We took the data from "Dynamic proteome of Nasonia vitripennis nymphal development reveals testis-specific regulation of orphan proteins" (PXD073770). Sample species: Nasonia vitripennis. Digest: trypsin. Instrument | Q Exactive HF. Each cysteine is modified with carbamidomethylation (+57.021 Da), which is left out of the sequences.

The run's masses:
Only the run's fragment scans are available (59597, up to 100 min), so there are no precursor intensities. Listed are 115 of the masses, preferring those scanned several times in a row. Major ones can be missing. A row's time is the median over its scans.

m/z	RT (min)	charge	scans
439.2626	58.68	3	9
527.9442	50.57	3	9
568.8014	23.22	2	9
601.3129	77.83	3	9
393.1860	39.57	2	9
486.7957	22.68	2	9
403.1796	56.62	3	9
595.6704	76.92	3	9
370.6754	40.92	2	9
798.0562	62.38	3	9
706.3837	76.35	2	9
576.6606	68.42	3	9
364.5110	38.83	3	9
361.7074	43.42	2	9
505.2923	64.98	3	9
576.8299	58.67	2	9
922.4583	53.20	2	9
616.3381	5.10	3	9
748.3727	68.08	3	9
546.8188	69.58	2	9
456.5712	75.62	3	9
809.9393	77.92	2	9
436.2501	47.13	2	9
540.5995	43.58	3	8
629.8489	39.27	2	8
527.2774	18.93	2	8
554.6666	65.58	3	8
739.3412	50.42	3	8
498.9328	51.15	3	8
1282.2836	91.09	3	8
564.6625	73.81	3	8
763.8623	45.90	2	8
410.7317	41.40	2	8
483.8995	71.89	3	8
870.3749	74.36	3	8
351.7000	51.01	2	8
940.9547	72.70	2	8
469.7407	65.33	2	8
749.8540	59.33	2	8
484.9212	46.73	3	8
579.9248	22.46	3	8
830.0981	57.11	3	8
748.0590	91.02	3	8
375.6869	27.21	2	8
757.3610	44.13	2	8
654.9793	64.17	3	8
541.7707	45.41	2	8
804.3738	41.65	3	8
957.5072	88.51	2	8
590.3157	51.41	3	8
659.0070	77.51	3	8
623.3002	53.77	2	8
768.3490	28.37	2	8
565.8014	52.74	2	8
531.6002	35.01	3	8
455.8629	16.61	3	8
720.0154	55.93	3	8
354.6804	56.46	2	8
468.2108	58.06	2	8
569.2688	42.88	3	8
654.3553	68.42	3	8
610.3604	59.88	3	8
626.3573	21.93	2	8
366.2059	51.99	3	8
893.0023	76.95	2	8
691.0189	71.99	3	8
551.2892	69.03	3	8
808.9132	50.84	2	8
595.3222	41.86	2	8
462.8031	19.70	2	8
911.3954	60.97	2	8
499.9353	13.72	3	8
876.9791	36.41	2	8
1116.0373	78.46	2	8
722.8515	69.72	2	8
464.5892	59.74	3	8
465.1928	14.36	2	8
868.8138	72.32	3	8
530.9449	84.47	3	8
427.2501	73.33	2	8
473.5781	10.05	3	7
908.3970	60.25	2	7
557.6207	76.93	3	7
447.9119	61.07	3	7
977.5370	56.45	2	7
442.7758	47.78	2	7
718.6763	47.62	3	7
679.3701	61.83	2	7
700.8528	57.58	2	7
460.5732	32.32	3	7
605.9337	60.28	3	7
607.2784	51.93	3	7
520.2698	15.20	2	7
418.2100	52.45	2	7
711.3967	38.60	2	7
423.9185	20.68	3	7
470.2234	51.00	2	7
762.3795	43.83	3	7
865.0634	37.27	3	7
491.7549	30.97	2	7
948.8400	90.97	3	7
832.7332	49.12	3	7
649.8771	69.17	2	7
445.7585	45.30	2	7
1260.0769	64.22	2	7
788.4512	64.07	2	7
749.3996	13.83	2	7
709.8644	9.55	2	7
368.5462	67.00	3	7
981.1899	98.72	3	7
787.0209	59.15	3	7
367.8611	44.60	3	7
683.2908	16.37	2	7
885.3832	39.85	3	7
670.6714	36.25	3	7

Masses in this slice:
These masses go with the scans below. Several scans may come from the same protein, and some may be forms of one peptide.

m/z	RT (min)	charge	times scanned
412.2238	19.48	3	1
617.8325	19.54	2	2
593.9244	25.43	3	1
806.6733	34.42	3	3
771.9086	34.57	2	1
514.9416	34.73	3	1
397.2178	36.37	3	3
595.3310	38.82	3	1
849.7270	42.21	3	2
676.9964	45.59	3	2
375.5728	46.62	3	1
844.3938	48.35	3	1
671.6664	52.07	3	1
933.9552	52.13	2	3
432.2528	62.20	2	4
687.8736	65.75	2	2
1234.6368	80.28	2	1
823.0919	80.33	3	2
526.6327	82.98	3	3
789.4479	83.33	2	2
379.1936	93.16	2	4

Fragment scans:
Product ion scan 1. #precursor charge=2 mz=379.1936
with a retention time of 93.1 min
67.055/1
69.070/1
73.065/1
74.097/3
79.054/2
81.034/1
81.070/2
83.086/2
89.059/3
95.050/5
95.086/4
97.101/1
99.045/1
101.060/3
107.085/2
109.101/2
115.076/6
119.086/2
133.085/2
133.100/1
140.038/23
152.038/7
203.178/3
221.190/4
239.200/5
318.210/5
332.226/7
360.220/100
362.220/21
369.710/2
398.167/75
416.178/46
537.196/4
Matched peaks: nothing assigned
Rank 1: unknown

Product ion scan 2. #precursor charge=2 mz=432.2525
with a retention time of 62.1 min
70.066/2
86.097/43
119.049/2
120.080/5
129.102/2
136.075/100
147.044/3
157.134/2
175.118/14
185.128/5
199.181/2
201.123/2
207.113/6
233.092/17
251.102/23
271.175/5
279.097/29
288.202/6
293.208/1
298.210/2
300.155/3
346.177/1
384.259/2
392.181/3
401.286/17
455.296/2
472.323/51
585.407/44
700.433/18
Matched peaks:
86.10  imm L/I
136.08  imm Y
157.13  int. IA-CO
175.12  y1
185.13  int. IA
251.10  a2
271.18  y2-NH3
279.10  b2
288.20  y2
293.21  y5(2+)
298.21  int. IAL
300.16  int. DIA
384.26  y3-NH3
392.18  b3
401.29  y3
455.30  y4-NH3
472.32  y4
585.41  y5
700.43  y6
Rank 1: YDIALLR [0.98]
Protein: CLIP domain-containing serine protease (100114471, A0A7M6UD36)

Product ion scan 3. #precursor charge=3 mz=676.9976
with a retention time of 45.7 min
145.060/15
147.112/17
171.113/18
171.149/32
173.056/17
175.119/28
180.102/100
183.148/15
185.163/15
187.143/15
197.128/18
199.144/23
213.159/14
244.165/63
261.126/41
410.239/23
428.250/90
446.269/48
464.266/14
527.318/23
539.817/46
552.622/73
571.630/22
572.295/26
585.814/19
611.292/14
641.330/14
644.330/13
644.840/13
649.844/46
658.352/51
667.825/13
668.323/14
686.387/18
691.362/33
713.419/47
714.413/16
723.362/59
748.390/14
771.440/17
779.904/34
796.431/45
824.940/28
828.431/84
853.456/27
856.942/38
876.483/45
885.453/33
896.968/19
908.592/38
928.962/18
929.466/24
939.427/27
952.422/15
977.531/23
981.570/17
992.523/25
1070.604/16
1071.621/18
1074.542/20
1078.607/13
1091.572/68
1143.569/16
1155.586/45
Matched peaks:
145.06  a2
173.06  b2
175.12  y1
446.27  y4
585.81  y10(2+)
641.33  y6-NH3
649.84  y11(2+)
658.35  y6
691.36  y12-CH4SO(2+)
723.36  y12(2+)
771.44  y7
779.90  y13(2+)
796.43  y14-CH4SO(2+)
824.94  y15-CH4SO(2+)
828.43  y14(2+)
853.46  y16-CH4SO(2+)
856.94  y15(2+)
885.45  y16(2+)
896.97  y17-CH4SO(2+)
928.96  y17(2+)
929.47  y17(2+) isotope
Rank 1: GDSGGPLM(+15.99)QQDRLPDGTLR [0.99]
Protein: CLIP domain-containing serine protease (100114471, A0A7M6UD36)
Probably mixed in: IM(+15.99)NTYSVVPSPK [z=2] - y1 147.11, y2 244.17, b2 261.13, y4 428.25, y5 527.32, y7 713.42, y8 876.48, y9 977.53, y10 1091.57

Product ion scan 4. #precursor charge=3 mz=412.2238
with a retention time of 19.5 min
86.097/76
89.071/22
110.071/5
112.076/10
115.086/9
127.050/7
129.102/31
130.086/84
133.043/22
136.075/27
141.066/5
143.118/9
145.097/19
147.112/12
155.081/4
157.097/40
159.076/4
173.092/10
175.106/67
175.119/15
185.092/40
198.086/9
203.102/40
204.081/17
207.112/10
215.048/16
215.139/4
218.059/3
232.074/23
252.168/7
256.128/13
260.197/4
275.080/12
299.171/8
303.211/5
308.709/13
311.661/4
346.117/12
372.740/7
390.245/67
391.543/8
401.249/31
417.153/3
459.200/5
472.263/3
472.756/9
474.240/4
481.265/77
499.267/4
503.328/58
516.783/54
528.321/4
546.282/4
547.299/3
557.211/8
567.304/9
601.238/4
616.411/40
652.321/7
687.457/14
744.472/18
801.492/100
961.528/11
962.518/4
Matched peaks:
86.10  imm L/I
133.04  imm C(cam)
145.10  int. TA-CO
155.08  int. TA-H2O
173.09  int. TA
175.11  a2
175.12  y1
185.09  b2-H2O
203.10  b2
204.08  int. AC-CO
218.06  int. CG
232.07  int. AC
252.17  y4(2+)
256.13  b3-H2O
275.08  int. CGG
299.17  int. GGAL
303.21  y2
308.71  y5(2+)
346.12  int. ACGG
372.74  y7(2+)
390.25  y3
401.25  y8(2+)
472.26  y9-H2O(2+)
472.76  y9-NH3(2+)
481.27  y9(2+)
503.33  y4
516.78  y10(2+)
567.30  y11(2+)
601.24  b7-H2O
616.41  y5
687.46  y6
744.47  y7
801.49  y8
961.53  y9
Rank 1: TTACGGALISKR [0.99]
Protein: CLIP domain-containing serine protease (100114471, A0A7M6UD36)

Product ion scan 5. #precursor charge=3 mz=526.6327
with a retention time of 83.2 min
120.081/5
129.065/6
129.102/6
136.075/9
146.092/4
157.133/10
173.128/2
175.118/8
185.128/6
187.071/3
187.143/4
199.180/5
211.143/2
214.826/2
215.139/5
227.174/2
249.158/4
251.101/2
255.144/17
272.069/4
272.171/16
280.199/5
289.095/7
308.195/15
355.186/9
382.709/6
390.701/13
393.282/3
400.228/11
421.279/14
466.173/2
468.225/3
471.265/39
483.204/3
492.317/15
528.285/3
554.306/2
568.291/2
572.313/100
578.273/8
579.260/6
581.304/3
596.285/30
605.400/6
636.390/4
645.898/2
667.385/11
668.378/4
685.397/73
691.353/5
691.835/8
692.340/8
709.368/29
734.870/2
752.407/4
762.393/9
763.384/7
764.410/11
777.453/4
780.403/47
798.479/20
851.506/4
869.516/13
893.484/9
Matched peaks:
157.13  int. IA-CO
175.12  y1
185.13  int. IA
187.14  int. LT-CO
199.18  int. LI-CO
211.14  int. PL
215.14  int. LT
227.17  int. LI
255.14  y2-NH3
272.07  b2-NH3
272.17  y2
289.10  b2
308.20  int. PPL
400.23  y3
421.28  int. PPLI
466.17  b4-NH3
468.23  int. CPPL
471.27  y4
483.20  b4
492.32  int. PPLIA
554.31  y5-H2O
568.29  a5
572.31  y5
578.27  b5-H2O
579.26  b5-NH3
596.29  b5
605.40  int. PPLIAI
636.39  y12-H2O(2+)
667.39  y6-H2O
685.40  y6
691.35  b6-H2O
692.34  b6-NH3
709.37  b6
752.41  a7
762.39  b7-H2O
763.38  b7-NH3
780.40  b7
798.48  y7
851.51  y8-H2O
869.52  y8
893.48  b8
Rank 1: QCPPLIAILTAQPR [0.99]
Protein: CLIP domain-containing serine protease (100114471, A0A7M6UD36)

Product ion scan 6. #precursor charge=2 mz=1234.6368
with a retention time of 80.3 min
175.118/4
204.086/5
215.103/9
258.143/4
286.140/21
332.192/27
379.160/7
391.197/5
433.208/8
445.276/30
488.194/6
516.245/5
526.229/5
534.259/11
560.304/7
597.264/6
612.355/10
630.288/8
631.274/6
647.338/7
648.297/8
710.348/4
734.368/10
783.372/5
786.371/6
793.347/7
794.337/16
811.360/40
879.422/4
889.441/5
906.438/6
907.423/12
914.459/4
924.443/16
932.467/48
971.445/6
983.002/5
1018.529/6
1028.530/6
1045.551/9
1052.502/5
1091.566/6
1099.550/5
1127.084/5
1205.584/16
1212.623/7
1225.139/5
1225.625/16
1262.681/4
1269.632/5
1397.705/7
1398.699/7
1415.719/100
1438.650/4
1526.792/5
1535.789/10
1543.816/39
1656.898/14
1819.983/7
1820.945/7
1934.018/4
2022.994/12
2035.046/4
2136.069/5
Matched peaks:
215.10  b2
258.14  a3
286.14  b3
332.19  y3
379.16  int. TNY
391.20  int. NYI
433.21  b4
445.28  y4
516.25  b5-H2O
526.23  int. FTNY
534.26  b5
560.30  y5
630.29  b6-H2O
631.27  b6-NH3
647.34  y6
648.30  b6
734.37  y7
783.37  a7
793.35  b7-H2O
794.34  b7-NH3
811.36  b7
906.44  b8-H2O
907.42  b8-NH3
914.46  y9-H2O
924.44  b8
932.47  y9
1028.53  y10-NH3
1045.55  y10
1091.57  y19(2+)
1127.08  y20(2+)
1205.58  y11
1225.14  parent-H2O(2+)
1225.63  parent-NH3(2+)
1262.68  b11
1397.71  y13-H2O
1398.70  y13-NH3
1415.72  y13
1526.79  y14-NH3
1535.79  b13
1543.82  y14
1656.90  y15
1819.98  y16
1820.95  b16
1934.02  y17
2022.99  b18
2035.05  y18
2136.07  b19
Rank 1: DVAFTNYIKPICLPTSSDIGQK selected as M+1 [0.99]
Protein: CLIP domain-containing serine protease (100114471, A0A7M6UD36)

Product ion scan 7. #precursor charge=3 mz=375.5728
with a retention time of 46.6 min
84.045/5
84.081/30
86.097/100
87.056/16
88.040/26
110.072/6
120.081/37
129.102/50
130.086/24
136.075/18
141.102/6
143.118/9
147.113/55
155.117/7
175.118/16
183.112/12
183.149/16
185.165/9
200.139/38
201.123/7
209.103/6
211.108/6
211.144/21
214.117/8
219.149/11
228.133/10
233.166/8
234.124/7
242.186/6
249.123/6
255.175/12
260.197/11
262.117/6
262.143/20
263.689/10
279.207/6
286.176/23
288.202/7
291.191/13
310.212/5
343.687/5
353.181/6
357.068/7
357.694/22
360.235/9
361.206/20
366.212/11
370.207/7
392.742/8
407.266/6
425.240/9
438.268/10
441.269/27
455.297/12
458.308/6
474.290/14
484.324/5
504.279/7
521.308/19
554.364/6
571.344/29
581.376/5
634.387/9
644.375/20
Matched peaks:
84.08  imm K-NH3
86.10  imm L/I
87.06  imm N
88.04  imm D
129.10  y1-H2O
130.09  y1-NH3
147.11  y1
219.15  b4-H2O(2+)
242.19  b2
262.14  y2
286.18  y5(2+)
310.21  int. VPL
361.21  y3
425.24  int. PLVD
438.27  b4-NH3
455.30  b4
474.29  y4
554.36  b5
571.34  y5
634.39  b6-NH3
Rank 1: LKVNVPLVDK [0.99]
Protein: CLIP domain-containing serine protease (100114471, A0A7M6UD36)

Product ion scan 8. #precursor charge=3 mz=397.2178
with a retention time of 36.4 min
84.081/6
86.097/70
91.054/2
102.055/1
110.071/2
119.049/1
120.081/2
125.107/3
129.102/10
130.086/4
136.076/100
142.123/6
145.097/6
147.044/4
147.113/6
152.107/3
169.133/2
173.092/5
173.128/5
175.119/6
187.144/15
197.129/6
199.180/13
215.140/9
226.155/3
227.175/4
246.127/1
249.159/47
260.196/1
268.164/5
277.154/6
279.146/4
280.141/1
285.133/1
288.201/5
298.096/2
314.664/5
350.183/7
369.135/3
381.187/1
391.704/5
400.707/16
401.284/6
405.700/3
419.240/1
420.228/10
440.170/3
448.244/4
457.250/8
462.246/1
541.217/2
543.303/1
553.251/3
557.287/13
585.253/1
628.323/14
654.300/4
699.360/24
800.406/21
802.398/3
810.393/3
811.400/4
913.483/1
Matched peaks:
84.08  imm K-NH3
86.10  imm L/I
110.07  imm H
129.10  y1-H2O
130.09  y1-NH3
136.08  imm Y
145.10  int. TA-CO
147.11  y1
173.09  int. TA
187.14  int. LT-CO
197.13  int. LT-H2O
199.18  int. IL-CO
215.14  int. LT
227.18  int. IL
249.16  a2
260.20  y2
277.15  b2
279.15  y4(2+)
280.14  int. AAH
298.10  int. HC
314.66  y5(2+)
350.18  y6(2+)
369.14  int. AHC
381.19  int. TAAH
391.70  y7-H2O(2+)
400.71  y7(2+)
420.23  y3
440.17  int. AAHC
448.24  y8-H2O(2+)
457.25  y8(2+)
557.29  y4
628.32  y5
699.36  y6
800.41  y7
913.48  y8
Rank 1: YILTAAHCLK [0.99]
Protein: CLIP domain-containing serine protease (100114471, A0A7M6UD36)

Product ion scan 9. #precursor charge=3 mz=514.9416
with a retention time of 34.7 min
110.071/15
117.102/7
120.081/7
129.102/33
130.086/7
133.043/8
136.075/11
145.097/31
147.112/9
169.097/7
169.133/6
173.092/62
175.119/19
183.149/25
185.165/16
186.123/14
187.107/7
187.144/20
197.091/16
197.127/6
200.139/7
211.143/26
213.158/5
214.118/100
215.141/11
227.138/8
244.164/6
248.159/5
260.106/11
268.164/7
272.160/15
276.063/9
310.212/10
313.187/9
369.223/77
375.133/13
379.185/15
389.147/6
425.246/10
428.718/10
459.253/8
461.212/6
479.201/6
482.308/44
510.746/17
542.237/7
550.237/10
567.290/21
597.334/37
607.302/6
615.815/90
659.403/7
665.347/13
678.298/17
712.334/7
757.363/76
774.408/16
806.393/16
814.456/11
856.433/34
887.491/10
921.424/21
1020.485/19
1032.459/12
Matched peaks:
133.04  imm C(cam)
175.12  y1
186.12  a2
197.09  b2-NH3
214.12  b2
310.21  int. VPL
313.19  b3
461.21  y8(2+)
479.20  y4
510.75  y9(2+)
550.24  y5
567.29  y10(2+)
607.30  y11-NH3(2+)
615.82  y11(2+)
665.35  y12(2+)
678.30  y6
806.39  y7
921.42  y8
1020.49  y9
Rank 1: VNVPLVDKQACGSR [0.99]
Protein: CLIP domain-containing serine protease (100114471, A0A7M6UD36)
Probably mixed in: TAVCDIPPR [z=2] - b2 173.09, b3 272.16, y3 369.22, y4 482.31, y5 597.33, y6 757.36, y7 856.43

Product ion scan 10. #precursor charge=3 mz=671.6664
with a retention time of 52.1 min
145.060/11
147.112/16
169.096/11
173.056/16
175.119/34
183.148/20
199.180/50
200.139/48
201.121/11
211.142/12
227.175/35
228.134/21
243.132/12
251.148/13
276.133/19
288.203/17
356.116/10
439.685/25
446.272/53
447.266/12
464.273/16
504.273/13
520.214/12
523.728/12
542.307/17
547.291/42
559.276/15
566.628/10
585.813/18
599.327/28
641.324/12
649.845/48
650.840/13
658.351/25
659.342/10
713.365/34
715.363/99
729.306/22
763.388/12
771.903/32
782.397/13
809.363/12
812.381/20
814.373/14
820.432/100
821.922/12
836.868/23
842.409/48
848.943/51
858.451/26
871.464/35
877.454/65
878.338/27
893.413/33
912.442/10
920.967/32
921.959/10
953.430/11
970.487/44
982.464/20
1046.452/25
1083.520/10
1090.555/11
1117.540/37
Compared with scan 3, the neutral mass is about 15.99 Da lighter. The peaks in common include scan 3's b2, y1, y4, y6, y10(2+) and y11(2+). Shifted by that mass, divided by the ion's charge: scan 3's y12(2+) to 715.36, y13(2+) to 771.90, y14(2+) to 820.43, y15(2+) to 848.94, y16(2+) to 877.45.
Matched peaks:
145.06  a2
173.06  b2
175.12  y1
183.15  int. PL-CO
211.14  int. PL
288.20  y2
356.12  b5-H2O
446.27  y4
464.27  y8(2+)
585.81  y10(2+)
641.32  y6-NH3
649.85  y11(2+)
658.35  y6
715.36  y12(2+)
763.39  y13-NH3(2+)
771.90  y13(2+)
820.43  y14(2+)
848.94  y15(2+)
877.45  y16(2+)
920.97  y17(2+)
Rank 1: GDSGGPLMQQDRLPDGTLR [0.99]
Protein: CLIP domain-containing serine protease (100114471, A0A7M6UD36)

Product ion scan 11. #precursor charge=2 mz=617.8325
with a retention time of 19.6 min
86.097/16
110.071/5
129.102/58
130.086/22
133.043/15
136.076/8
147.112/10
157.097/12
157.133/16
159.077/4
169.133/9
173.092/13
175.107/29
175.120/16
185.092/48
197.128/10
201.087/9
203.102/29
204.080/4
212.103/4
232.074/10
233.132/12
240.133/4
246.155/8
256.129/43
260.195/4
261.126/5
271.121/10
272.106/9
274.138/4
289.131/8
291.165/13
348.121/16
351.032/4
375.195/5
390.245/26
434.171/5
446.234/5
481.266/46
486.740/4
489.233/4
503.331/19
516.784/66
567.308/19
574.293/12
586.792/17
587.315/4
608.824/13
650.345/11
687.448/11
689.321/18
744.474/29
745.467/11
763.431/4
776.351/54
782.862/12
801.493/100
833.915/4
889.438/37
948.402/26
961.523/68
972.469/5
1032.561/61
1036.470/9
The same neutral mass as scan 4, at another charge and at about the same time. The peaks in common include scan 4's y4, y6, y7, y8, y9, y9(2+), y10(2+) and y11(2+).
Matched peaks:
86.10  imm L/I
133.04  imm C(cam)
173.09  int. TA
175.11  a2
175.12  y1
185.09  b2-H2O
203.10  b2
204.08  int. AC-CO
232.07  int. AC
256.13  b3-H2O
274.14  b3
390.25  y3
434.17  b4
481.27  y9(2+)
503.33  y4
516.78  y10(2+)
567.31  y11(2+)
608.82  parent-H2O(2+)
687.45  y6
744.47  y7
801.49  y8
961.52  y9
1032.56  y10
Rank 1: TTACGGALISKR [0.99]
Protein: CLIP domain-containing serine protease (100114471, A0A7M6UD36)
Probably mixed in: AEM(+15.99)LSDQAEAR [z=2] - b2 201.09, y2 246.16, b3 348.12, y4 446.23, y5 574.29, y6 689.32, y7 776.35, y8 889.44, y9 1036.47

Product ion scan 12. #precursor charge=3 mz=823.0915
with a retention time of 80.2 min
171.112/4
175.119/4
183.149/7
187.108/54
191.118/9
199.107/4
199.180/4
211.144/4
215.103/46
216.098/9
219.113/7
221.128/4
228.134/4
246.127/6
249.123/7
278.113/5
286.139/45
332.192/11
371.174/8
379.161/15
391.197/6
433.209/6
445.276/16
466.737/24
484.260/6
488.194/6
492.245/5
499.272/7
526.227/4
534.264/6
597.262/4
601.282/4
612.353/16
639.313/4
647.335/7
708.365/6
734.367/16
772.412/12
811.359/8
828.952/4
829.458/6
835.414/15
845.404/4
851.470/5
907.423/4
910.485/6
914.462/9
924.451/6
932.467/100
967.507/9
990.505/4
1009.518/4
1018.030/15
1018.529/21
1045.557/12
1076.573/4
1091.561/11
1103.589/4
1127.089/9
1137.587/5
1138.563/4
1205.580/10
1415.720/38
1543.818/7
Matched peaks:
171.11  int. VA
183.15  int. PI-CO
187.11  a2
191.12  int. AF-CO
199.11  int. PT
211.14  int. PI
215.10  b2
216.10  int. TN
219.11  int. AF
221.13  int. FT-CO
249.12  int. FT
278.11  int. NY
286.14  b3
332.19  y3
371.17  int. PIC
379.16  int. TNY
391.20  int. NYI
433.21  b4
445.28  y4
466.74  y9(2+)
484.26  int. PICL
492.25  int. TNYI
499.27  int. KPIC
526.23  int. FTNY
601.28  int. PTSSDI
647.34  y6
708.37  y13(2+)
734.37  y7
772.41  y14(2+)
811.36  b7
828.95  y15(2+)
829.46  y15(2+) isotope
835.41  y8
907.42  b8-NH3
910.49  y16(2+)
914.46  y9-H2O
924.45  b8
932.47  y9
967.51  y17(2+)
1009.52  y18-NH3(2+)
1018.03  y18(2+)
1018.53  y18(2+) isotope
1045.56  y10
1091.56  y19(2+)
1127.09  y20(2+)
1205.58  y11
1415.72  y13
1543.82  y14
Rank 1: DVAFTNYIKPICLPTSSDIGQK [0.99]
Protein: CLIP domain-containing serine protease (100114471, A0A7M6UD36)

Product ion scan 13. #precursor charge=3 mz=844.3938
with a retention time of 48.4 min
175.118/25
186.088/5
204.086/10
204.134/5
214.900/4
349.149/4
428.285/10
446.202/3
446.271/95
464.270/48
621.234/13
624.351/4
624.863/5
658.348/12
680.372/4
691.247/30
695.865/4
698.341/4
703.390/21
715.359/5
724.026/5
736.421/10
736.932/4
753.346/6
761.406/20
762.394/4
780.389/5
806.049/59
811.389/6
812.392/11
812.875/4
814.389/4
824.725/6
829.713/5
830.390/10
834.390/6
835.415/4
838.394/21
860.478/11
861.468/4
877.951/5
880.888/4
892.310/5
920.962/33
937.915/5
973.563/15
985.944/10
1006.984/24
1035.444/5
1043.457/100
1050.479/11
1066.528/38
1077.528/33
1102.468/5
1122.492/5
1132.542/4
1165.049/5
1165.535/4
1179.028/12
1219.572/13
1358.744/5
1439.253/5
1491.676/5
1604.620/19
Relative to scan 10, this peptide measures about 518.18 Da heavier. The peaks in common include scan 10's y1, y4, y6, y8(2+), y12(2+) and y17(2+). Moved by the same mass: scan 10's b2 to 691.25 (b6 here).
Matched peaks:
175.12  y1
446.27  y4
464.27  y8(2+)
658.35  y6
691.25  b6
715.36  y12(2+)
806.05  y22(3+)
838.39  parent-H2O(3+)
880.89  b16(2+)
892.31  b9
920.96  y17(2+)
985.94  b18(2+)
1006.98  y19(2+)
1043.46  b19(2+)
1102.47  b11
1122.49  b21(2+)
1165.05  y21(2+)
1179.03  b22(2+)
1604.62  b15
Rank 1: DSCRGDSGGPLMQQDRLPDGTLR [0.99]
Protein: CLIP domain-containing serine protease (100114471, A0A7M6UD36)

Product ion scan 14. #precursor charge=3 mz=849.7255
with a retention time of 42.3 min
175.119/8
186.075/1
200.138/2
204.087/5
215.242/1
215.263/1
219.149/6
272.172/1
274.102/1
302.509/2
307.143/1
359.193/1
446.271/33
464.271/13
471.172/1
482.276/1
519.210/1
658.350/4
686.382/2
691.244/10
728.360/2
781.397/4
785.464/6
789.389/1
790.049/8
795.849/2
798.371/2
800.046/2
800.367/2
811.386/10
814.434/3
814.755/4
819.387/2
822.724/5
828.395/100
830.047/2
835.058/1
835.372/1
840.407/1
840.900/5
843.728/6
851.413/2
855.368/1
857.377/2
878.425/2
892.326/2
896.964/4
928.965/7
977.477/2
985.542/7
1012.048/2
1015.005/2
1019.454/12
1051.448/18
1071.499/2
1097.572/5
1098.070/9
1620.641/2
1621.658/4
Against scan 13, the neutral mass is about 16.00 Da heavier. The peaks in common include scan 13's b6, b9, y1, y4, y6 and y8(2+). Moved by the same mass, divided by the ion's charge: that scan's b15 to 1620.64, b19(2+) to 1051.45, y17(2+) to 928.97, y22(3+) to 811.39.
Matched peaks:
175.12  y1
274.10  int. DGT
446.27  y4
464.27  y8(2+)
658.35  y6
691.24  b6
811.39  y22(3+)
828.40  parent-CH4SO(3+)
843.73  parent-H2O(3+)
892.33  b9
896.96  y17-CH4SO(2+)
928.97  y17(2+)
977.48  y18-H2O(2+)
1051.45  b19(2+)
1620.64  b15
Rank 1: DSCRGDSGGPLM(+15.99)QQDRLPDGTLR [0.90]
Protein: CLIP domain-containing serine protease (100114471, A0A7M6UD36)

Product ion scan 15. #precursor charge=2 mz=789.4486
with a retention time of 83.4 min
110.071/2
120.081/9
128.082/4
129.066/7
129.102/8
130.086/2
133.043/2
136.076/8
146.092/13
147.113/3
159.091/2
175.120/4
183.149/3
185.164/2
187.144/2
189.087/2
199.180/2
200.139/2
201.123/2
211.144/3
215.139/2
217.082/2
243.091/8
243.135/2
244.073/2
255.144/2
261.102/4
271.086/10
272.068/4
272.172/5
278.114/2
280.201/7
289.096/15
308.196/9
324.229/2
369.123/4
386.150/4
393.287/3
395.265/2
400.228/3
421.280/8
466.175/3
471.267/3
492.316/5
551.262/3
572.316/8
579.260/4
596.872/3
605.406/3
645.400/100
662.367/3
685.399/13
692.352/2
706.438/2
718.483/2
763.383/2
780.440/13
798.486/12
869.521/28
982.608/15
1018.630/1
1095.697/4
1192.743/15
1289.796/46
Same neutral mass as scan 5, in a different charge state and at about the same time. Recurring here: that scan's y1, y2, y3, y4, y5, y6, y7 and y8.
Matched peaks:
133.04  imm C(cam)
175.12  y1
183.15  int. PL-CO
187.14  int. LT-CO
211.14  int. PL
215.14  int. LT
255.14  y2-NH3
261.10  a2
271.09  b2-H2O
272.07  b2-NH3
272.17  y2
289.10  b2
308.20  int. PPL
324.23  int. PLI
369.12  b3-NH3
386.15  b3
395.27  int. PLIA
400.23  y3
421.28  int. PPLI
466.18  b4-NH3
471.27  y4
492.32  int. PPLIA
572.32  y5
579.26  b5-NH3
596.87  y11(2+)
605.41  int. PPLIAI
645.40  y12(2+)
685.40  y6
763.38  b7-NH3
780.44  parent-H2O(2+)
798.49  y7
869.52  y8
982.61  y9
1095.70  y10
1192.74  y11
1289.80  y12
Rank 1: QCPPLIAILTAQPR [0.99]
Protein: CLIP domain-containing serine protease (100114471, A0A7M6UD36)

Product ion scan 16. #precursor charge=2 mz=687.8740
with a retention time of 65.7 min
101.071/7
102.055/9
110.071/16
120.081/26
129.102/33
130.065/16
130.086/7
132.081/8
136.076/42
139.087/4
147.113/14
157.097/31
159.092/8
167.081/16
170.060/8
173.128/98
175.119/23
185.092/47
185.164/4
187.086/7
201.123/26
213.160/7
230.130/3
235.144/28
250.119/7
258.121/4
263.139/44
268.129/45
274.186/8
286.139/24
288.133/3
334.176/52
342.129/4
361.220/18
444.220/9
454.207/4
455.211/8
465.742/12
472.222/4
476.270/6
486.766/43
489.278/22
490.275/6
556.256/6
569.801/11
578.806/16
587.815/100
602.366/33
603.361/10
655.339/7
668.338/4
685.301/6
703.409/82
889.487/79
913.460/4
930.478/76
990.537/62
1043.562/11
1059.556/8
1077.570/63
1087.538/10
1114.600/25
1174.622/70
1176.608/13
Matched peaks:
101.07  imm Q
157.10  int. PS-CO
159.09  imm W
167.08  int. PS-H2O
173.13  a2
175.12  y1
185.09  int. PS
201.12  b2
268.13  int. PST-H2O
274.19  y2
286.14  int. PST
288.13  int. TW
361.22  y3
472.22  int. PSTW
486.77  y8-H2O(2+)
489.28  y4
578.81  y10-H2O(2+)
587.82  y10(2+)
602.37  y5
703.41  y6
889.49  y7
990.54  y8
1059.56  y9-H2O
1077.57  y9
1174.62  y10
Rank 1: SLPSTWTLQSVR [0.99]
Protein: CLIP domain-containing serine protease (100114471, A0A7M6UD36)
Probably mixed in: VYALPEDITEVK [z=2] - y1 147.11, b2 263.14, b3 334.18, y4 476.27, y8 930.48, y9 1043.56, y10 1114.60

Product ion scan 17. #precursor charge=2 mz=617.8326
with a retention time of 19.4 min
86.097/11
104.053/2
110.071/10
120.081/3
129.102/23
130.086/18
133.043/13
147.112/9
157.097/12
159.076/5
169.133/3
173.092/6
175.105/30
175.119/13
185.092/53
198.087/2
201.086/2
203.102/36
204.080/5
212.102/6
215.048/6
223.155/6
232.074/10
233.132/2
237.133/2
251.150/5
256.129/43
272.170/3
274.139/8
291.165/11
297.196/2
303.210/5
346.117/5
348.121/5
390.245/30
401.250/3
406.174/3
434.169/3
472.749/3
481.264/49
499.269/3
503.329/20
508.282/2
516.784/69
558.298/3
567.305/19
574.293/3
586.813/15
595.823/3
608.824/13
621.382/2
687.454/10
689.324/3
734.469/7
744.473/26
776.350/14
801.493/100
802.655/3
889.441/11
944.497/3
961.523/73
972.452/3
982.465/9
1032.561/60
Same precursor as scan 11 and at about the same time. Recurring here: that scan's y6, y7, y8, y9, y9(2+), y10, y10(2+) and y11(2+).
Matched peaks:
86.10  imm L/I
133.04  imm C(cam)
173.09  int. TA
175.11  a2
175.12  y1
185.09  b2-H2O
203.10  b2
204.08  int. AC-CO
232.07  int. AC
256.13  b3-H2O
274.14  b3
303.21  y2
346.12  int. ACGG
390.25  y3
401.25  y8(2+)
406.17  a4
434.17  b4
472.75  y9-NH3(2+)
481.26  y9(2+)
503.33  y4
516.78  y10(2+)
558.30  y11-H2O(2+)
567.31  y11(2+)
608.82  parent-H2O(2+)
687.45  y6
744.47  y7
801.49  y8
944.50  y9-NH3
961.52  y9
1032.56  y10
Rank 1: TTACGGALISKR [0.99]
Protein: CLIP domain-containing serine protease (100114471, A0A7M6UD36)
Probably mixed in: AEM(+15.99)LSDQAEAR [z=2] - b2 201.09, b3 348.12, y5 574.29, y6 689.32, y7 776.35, y8 889.44

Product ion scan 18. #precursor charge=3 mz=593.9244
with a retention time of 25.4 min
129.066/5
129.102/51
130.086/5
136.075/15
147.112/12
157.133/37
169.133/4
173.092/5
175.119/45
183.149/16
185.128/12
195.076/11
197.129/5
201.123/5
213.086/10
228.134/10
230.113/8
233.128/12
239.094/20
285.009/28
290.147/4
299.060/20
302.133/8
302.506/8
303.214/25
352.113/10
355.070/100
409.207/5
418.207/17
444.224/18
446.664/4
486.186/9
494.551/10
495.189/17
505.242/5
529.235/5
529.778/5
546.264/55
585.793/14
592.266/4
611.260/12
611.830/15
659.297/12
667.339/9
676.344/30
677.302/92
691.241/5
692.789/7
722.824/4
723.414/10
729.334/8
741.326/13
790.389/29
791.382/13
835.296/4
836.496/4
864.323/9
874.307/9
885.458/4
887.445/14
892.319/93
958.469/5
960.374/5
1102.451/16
Matched peaks:
175.12  y1
290.15  y2
418.21  y3
444.22  y7(2+)
446.66  b9(2+)
486.19  b10-H2O(2+)
495.19  b10(2+)
529.24  y4-NH3
546.26  y4
659.30  y5-H2O
677.30  y5
691.24  b6
790.39  y6
835.30  b8
864.32  a9
874.31  b9-H2O
887.45  y7
892.32  b9
1102.45  b11
Rank 1: DSCRGDSGGPLMQQDR selected as M+1 [0.99]
Protein: CLIP domain-containing serine protease (100114471, A0A7M6UD36)

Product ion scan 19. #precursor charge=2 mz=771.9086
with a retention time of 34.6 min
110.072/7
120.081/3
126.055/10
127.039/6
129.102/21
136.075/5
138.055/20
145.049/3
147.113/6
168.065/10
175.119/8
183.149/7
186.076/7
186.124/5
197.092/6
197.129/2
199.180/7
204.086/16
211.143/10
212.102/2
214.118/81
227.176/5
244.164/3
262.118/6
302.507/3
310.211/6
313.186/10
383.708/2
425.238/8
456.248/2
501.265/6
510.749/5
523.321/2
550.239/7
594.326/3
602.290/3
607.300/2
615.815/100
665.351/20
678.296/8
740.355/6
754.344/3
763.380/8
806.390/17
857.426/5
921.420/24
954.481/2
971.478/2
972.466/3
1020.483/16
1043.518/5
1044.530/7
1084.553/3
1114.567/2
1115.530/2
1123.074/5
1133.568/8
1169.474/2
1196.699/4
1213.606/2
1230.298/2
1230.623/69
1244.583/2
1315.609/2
Same neutral mass as scan 9, at another charge and at about the same time. The peaks in common include scan 9's y5, y6, y7, y8, y9, y9(2+), y11(2+) and y12(2+).
Matched peaks:
175.12  y1
183.15  int. PL-CO
186.12  a2
197.09  b2-NH3
197.13  int. VP
211.14  int. PL
214.12  b2
310.21  int. VPL
313.19  b3
425.24  int. PLVD
510.75  y9(2+)
523.32  b5
550.24  y5
607.30  y11-NH3(2+)
615.82  y11(2+)
665.35  y12(2+)
678.30  y6
806.39  y7
921.42  y8
1020.48  y9
1133.57  y10
1213.61  y11-NH3
1230.62  y11
Rank 1: VNVPLVDKQACGSR [0.99]
Protein: CLIP domain-containing serine protease (100114471, A0A7M6UD36)

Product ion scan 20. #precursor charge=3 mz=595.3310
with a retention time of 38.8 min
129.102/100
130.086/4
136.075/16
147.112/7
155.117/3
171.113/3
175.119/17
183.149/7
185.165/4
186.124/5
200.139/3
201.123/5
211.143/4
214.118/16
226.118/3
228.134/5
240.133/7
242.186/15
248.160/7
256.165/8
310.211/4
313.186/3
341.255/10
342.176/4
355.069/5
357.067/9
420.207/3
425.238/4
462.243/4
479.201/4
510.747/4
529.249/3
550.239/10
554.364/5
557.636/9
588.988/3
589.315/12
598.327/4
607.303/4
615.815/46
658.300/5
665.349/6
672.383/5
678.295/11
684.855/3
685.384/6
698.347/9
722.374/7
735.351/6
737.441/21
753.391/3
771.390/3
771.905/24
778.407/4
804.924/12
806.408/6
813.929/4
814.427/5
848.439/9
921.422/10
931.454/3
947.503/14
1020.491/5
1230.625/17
Relative to scan 9, the neutral mass is about 241.17 Da heavier. Recurring here: that scan's y4, y5, y6, y8, y9, y9(2+), y11(2+) and y12(2+). Shifted by that mass: scan 9's b3 to 554.36 (b5 here).
Matched peaks:
175.12  y1
242.19  b2
310.21  int. VPL
313.19  int. VNV
341.26  b3
425.24  int. PLVD
479.20  y4
510.75  y9(2+)
550.24  y5
554.36  b5
557.64  y15(3+)
607.30  y11-NH3(2+)
615.82  y11(2+)
665.35  y12(2+)
678.30  y6
722.37  y13(2+)
771.91  y14(2+)
921.42  y8
1020.49  y9
1230.63  y11
Rank 1: LKVNVPLVDKQACGSR [0.99]
Protein: CLIP domain-containing serine protease (100114471, A0A7M6UD36)

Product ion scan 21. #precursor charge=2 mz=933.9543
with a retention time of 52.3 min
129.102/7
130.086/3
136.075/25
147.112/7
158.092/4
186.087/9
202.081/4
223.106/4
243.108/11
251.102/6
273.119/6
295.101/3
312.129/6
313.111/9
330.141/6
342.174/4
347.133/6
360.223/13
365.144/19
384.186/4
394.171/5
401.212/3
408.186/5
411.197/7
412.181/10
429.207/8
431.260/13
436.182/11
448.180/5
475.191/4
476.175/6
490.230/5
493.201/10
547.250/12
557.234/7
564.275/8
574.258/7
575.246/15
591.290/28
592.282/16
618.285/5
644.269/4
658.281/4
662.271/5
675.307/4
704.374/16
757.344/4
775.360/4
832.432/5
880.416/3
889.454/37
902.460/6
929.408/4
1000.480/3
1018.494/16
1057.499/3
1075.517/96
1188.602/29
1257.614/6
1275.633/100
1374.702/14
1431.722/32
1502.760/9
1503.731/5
Matched peaks:
129.10  y1-H2O
130.09  y1-NH3
136.08  imm Y
147.11  y1
158.09  int. NA-CO
186.09  int. NA
202.08  int. SN
223.11  a2
243.11  int. NAG
251.10  b2
273.12  int. SNA
330.14  int. SNAG
342.17  int. NAGV
347.13  b3-H2O
360.22  y4
365.14  b3
408.19  a4
431.26  y5
436.18  b4
475.19  b5-H2O
476.18  b5-NH3
493.20  b5
574.26  b6-H2O
575.25  b6-NH3
591.29  y6
662.27  b7-NH3
704.37  y7
775.36  b8-NH3
832.43  y8
889.45  y9
1000.48  y10-H2O
1018.49  y10
1057.50  y11-H2O
1075.52  y11
1188.60  y12
1257.61  y13-H2O
1275.63  y13
1374.70  y14
1431.72  y15
1502.76  y16
Rank 1: YSNAGVSLGEGQICAGGVK [0.99]
Protein: CLIP domain-containing serine protease (100114471, A0A7M6UD36)

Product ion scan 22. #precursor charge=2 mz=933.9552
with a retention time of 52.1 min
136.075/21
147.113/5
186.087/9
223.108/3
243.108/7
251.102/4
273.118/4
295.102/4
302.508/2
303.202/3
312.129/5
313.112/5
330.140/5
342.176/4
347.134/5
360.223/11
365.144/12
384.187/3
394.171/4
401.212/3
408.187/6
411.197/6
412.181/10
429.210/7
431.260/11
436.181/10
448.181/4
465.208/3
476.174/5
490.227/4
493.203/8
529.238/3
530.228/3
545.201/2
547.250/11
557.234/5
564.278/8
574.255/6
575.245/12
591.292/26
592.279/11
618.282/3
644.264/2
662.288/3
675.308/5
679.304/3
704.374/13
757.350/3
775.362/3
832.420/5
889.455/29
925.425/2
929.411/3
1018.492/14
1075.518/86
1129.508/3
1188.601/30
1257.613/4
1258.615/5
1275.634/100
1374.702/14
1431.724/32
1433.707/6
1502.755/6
The same precursor as scan 21 and at about the same time. The peaks in common include scan 21's y9, y10, y11, y12, y13, y14, y15 and y16.
Matched peaks:
136.08  imm Y
147.11  y1
186.09  int. NA
223.11  a2
243.11  int. NAG
251.10  b2
273.12  int. SNA
303.20  y3
330.14  int. SNAG
342.18  int. NAGV
347.13  b3-H2O
360.22  y4
365.14  b3
408.19  a4
431.26  y5
436.18  b4
465.21  a5
476.17  b5-NH3
493.20  b5
574.26  b6-H2O
575.25  b6-NH3
591.29  y6
679.30  b7
704.37  y7
775.36  b8-NH3
889.46  y9
1018.49  y10
1075.52  y11
1188.60  y12
1257.61  y13-H2O
1258.62  b13-H2O
1275.63  y13
1374.70  y14
1431.72  y15
1502.76  y16
Rank 1: YSNAGVSLGEGQICAGGVK [0.99]
Protein: CLIP domain-containing serine protease (100114471, A0A7M6UD36)

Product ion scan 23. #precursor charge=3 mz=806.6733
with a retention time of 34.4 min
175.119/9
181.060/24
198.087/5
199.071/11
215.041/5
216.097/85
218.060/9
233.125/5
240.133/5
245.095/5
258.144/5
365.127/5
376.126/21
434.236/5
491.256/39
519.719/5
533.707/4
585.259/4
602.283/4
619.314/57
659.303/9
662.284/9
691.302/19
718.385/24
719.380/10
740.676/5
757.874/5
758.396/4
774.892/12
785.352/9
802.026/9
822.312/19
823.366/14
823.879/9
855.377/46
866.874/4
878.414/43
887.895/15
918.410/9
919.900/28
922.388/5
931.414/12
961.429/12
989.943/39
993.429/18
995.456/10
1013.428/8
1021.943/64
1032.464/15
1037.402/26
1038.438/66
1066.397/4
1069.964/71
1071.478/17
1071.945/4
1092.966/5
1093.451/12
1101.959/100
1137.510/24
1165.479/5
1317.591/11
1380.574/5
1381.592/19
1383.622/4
Matched peaks:
175.12  y1
198.09  b2-H2O
199.07  b2-NH3
216.10  b2
218.06  int. CG
245.10  int. PM(+15.99)
365.13  int. CGF
376.13  b3
434.24  y4
491.26  y5
519.72  y9(2+)
602.28  y6-NH3
619.31  y6
659.30  y12-CH4SO(2+)
691.30  y12(2+)
718.39  y7
855.38  y15(2+)
878.41  y8
887.90  y16-CH4SO(2+)
919.90  y16(2+)
922.39  b8
961.43  y17-CH4SO(2+)
989.94  y18-CH4SO(2+)
993.43  y17(2+)
1013.43  y18-NH3(2+)
1021.94  y18(2+)
1037.40  b9
1038.44  y9
1069.96  y19-CH4SO(2+)
1092.97  y19-H2O(2+)
1093.45  y19-NH3(2+)
1101.96  y19(2+)
1137.51  y10
1380.57  b12
1381.59  y12
Rank 1: SQCGFEGRDPM(+15.99)VCCVQGSATR [0.99]
Protein: CLIP domain-containing serine protease (100114471, A0A7M6UD36)

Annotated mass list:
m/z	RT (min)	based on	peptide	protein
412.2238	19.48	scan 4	TTACGGALISKR	CLIP domain-containing serine protease (A0A7M6UD36)
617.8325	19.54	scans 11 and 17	TTACGGALISKR	CLIP domain-containing serine protease (A0A7M6UD36)
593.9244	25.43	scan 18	DSCRGDSGGPLMQQDR selected as M+1	CLIP domain-containing serine protease (A0A7M6UD36)
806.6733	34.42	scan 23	SQCGFEGRDPM(+15.99)VCCVQGSATR	CLIP domain-containing serine protease (A0A7M6UD36)
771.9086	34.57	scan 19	VNVPLVDKQACGSR	CLIP domain-containing serine protease (A0A7M6UD36)
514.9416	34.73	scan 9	VNVPLVDKQACGSR	CLIP domain-containing serine protease (A0A7M6UD36)
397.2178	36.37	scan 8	YILTAAHCLK	CLIP domain-containing serine protease (A0A7M6UD36)
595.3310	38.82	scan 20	LKVNVPLVDKQACGSR	CLIP domain-containing serine protease (A0A7M6UD36)
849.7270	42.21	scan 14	DSCRGDSGGPLM(+15.99)QQDRLPDGTLR	CLIP domain-containing serine protease (A0A7M6UD36)
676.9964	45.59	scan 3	GDSGGPLM(+15.99)QQDRLPDGTLR	CLIP domain-containing serine protease (A0A7M6UD36)
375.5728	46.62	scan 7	LKVNVPLVDK	CLIP domain-containing serine protease (A0A7M6UD36)
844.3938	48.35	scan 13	DSCRGDSGGPLMQQDRLPDGTLR	CLIP domain-containing serine protease (A0A7M6UD36)
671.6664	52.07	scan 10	GDSGGPLMQQDRLPDGTLR	CLIP domain-containing serine protease (A0A7M6UD36)
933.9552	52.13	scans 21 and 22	YSNAGVSLGEGQICAGGVK	CLIP domain-containing serine protease (A0A7M6UD36)
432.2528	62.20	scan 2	YDIALLR	CLIP domain-containing serine protease (A0A7M6UD36)
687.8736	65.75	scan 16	SLPSTWTLQSVR	CLIP domain-containing serine protease (A0A7M6UD36)
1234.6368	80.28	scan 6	DVAFTNYIKPICLPTSSDIGQK selected as M+1	CLIP domain-containing serine protease (A0A7M6UD36)
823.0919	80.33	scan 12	DVAFTNYIKPICLPTSSDIGQK	CLIP domain-containing serine protease (A0A7M6UD36)
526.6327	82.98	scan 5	QCPPLIAILTAQPR	CLIP domain-containing serine protease (A0A7M6UD36)
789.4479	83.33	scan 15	QCPPLIAILTAQPR	CLIP domain-containing serine protease (A0A7M6UD36)
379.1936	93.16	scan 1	unlabelled	-

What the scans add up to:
- Scans 2, 3, 4, 5, 6, 7, 8, 9, 10, 11, 12, 13, 14, 15, 16, 17, 18, 19, 20, 21, 22 and 23: 14 peptides of CLIP domain-containing serine protease (100114471, A0A7M6UD36). These scans cover residues 43-56, 67-87, 152-173, 176-187, 236-242, 246-267, 286-320 and 323-345 of its 384 residues.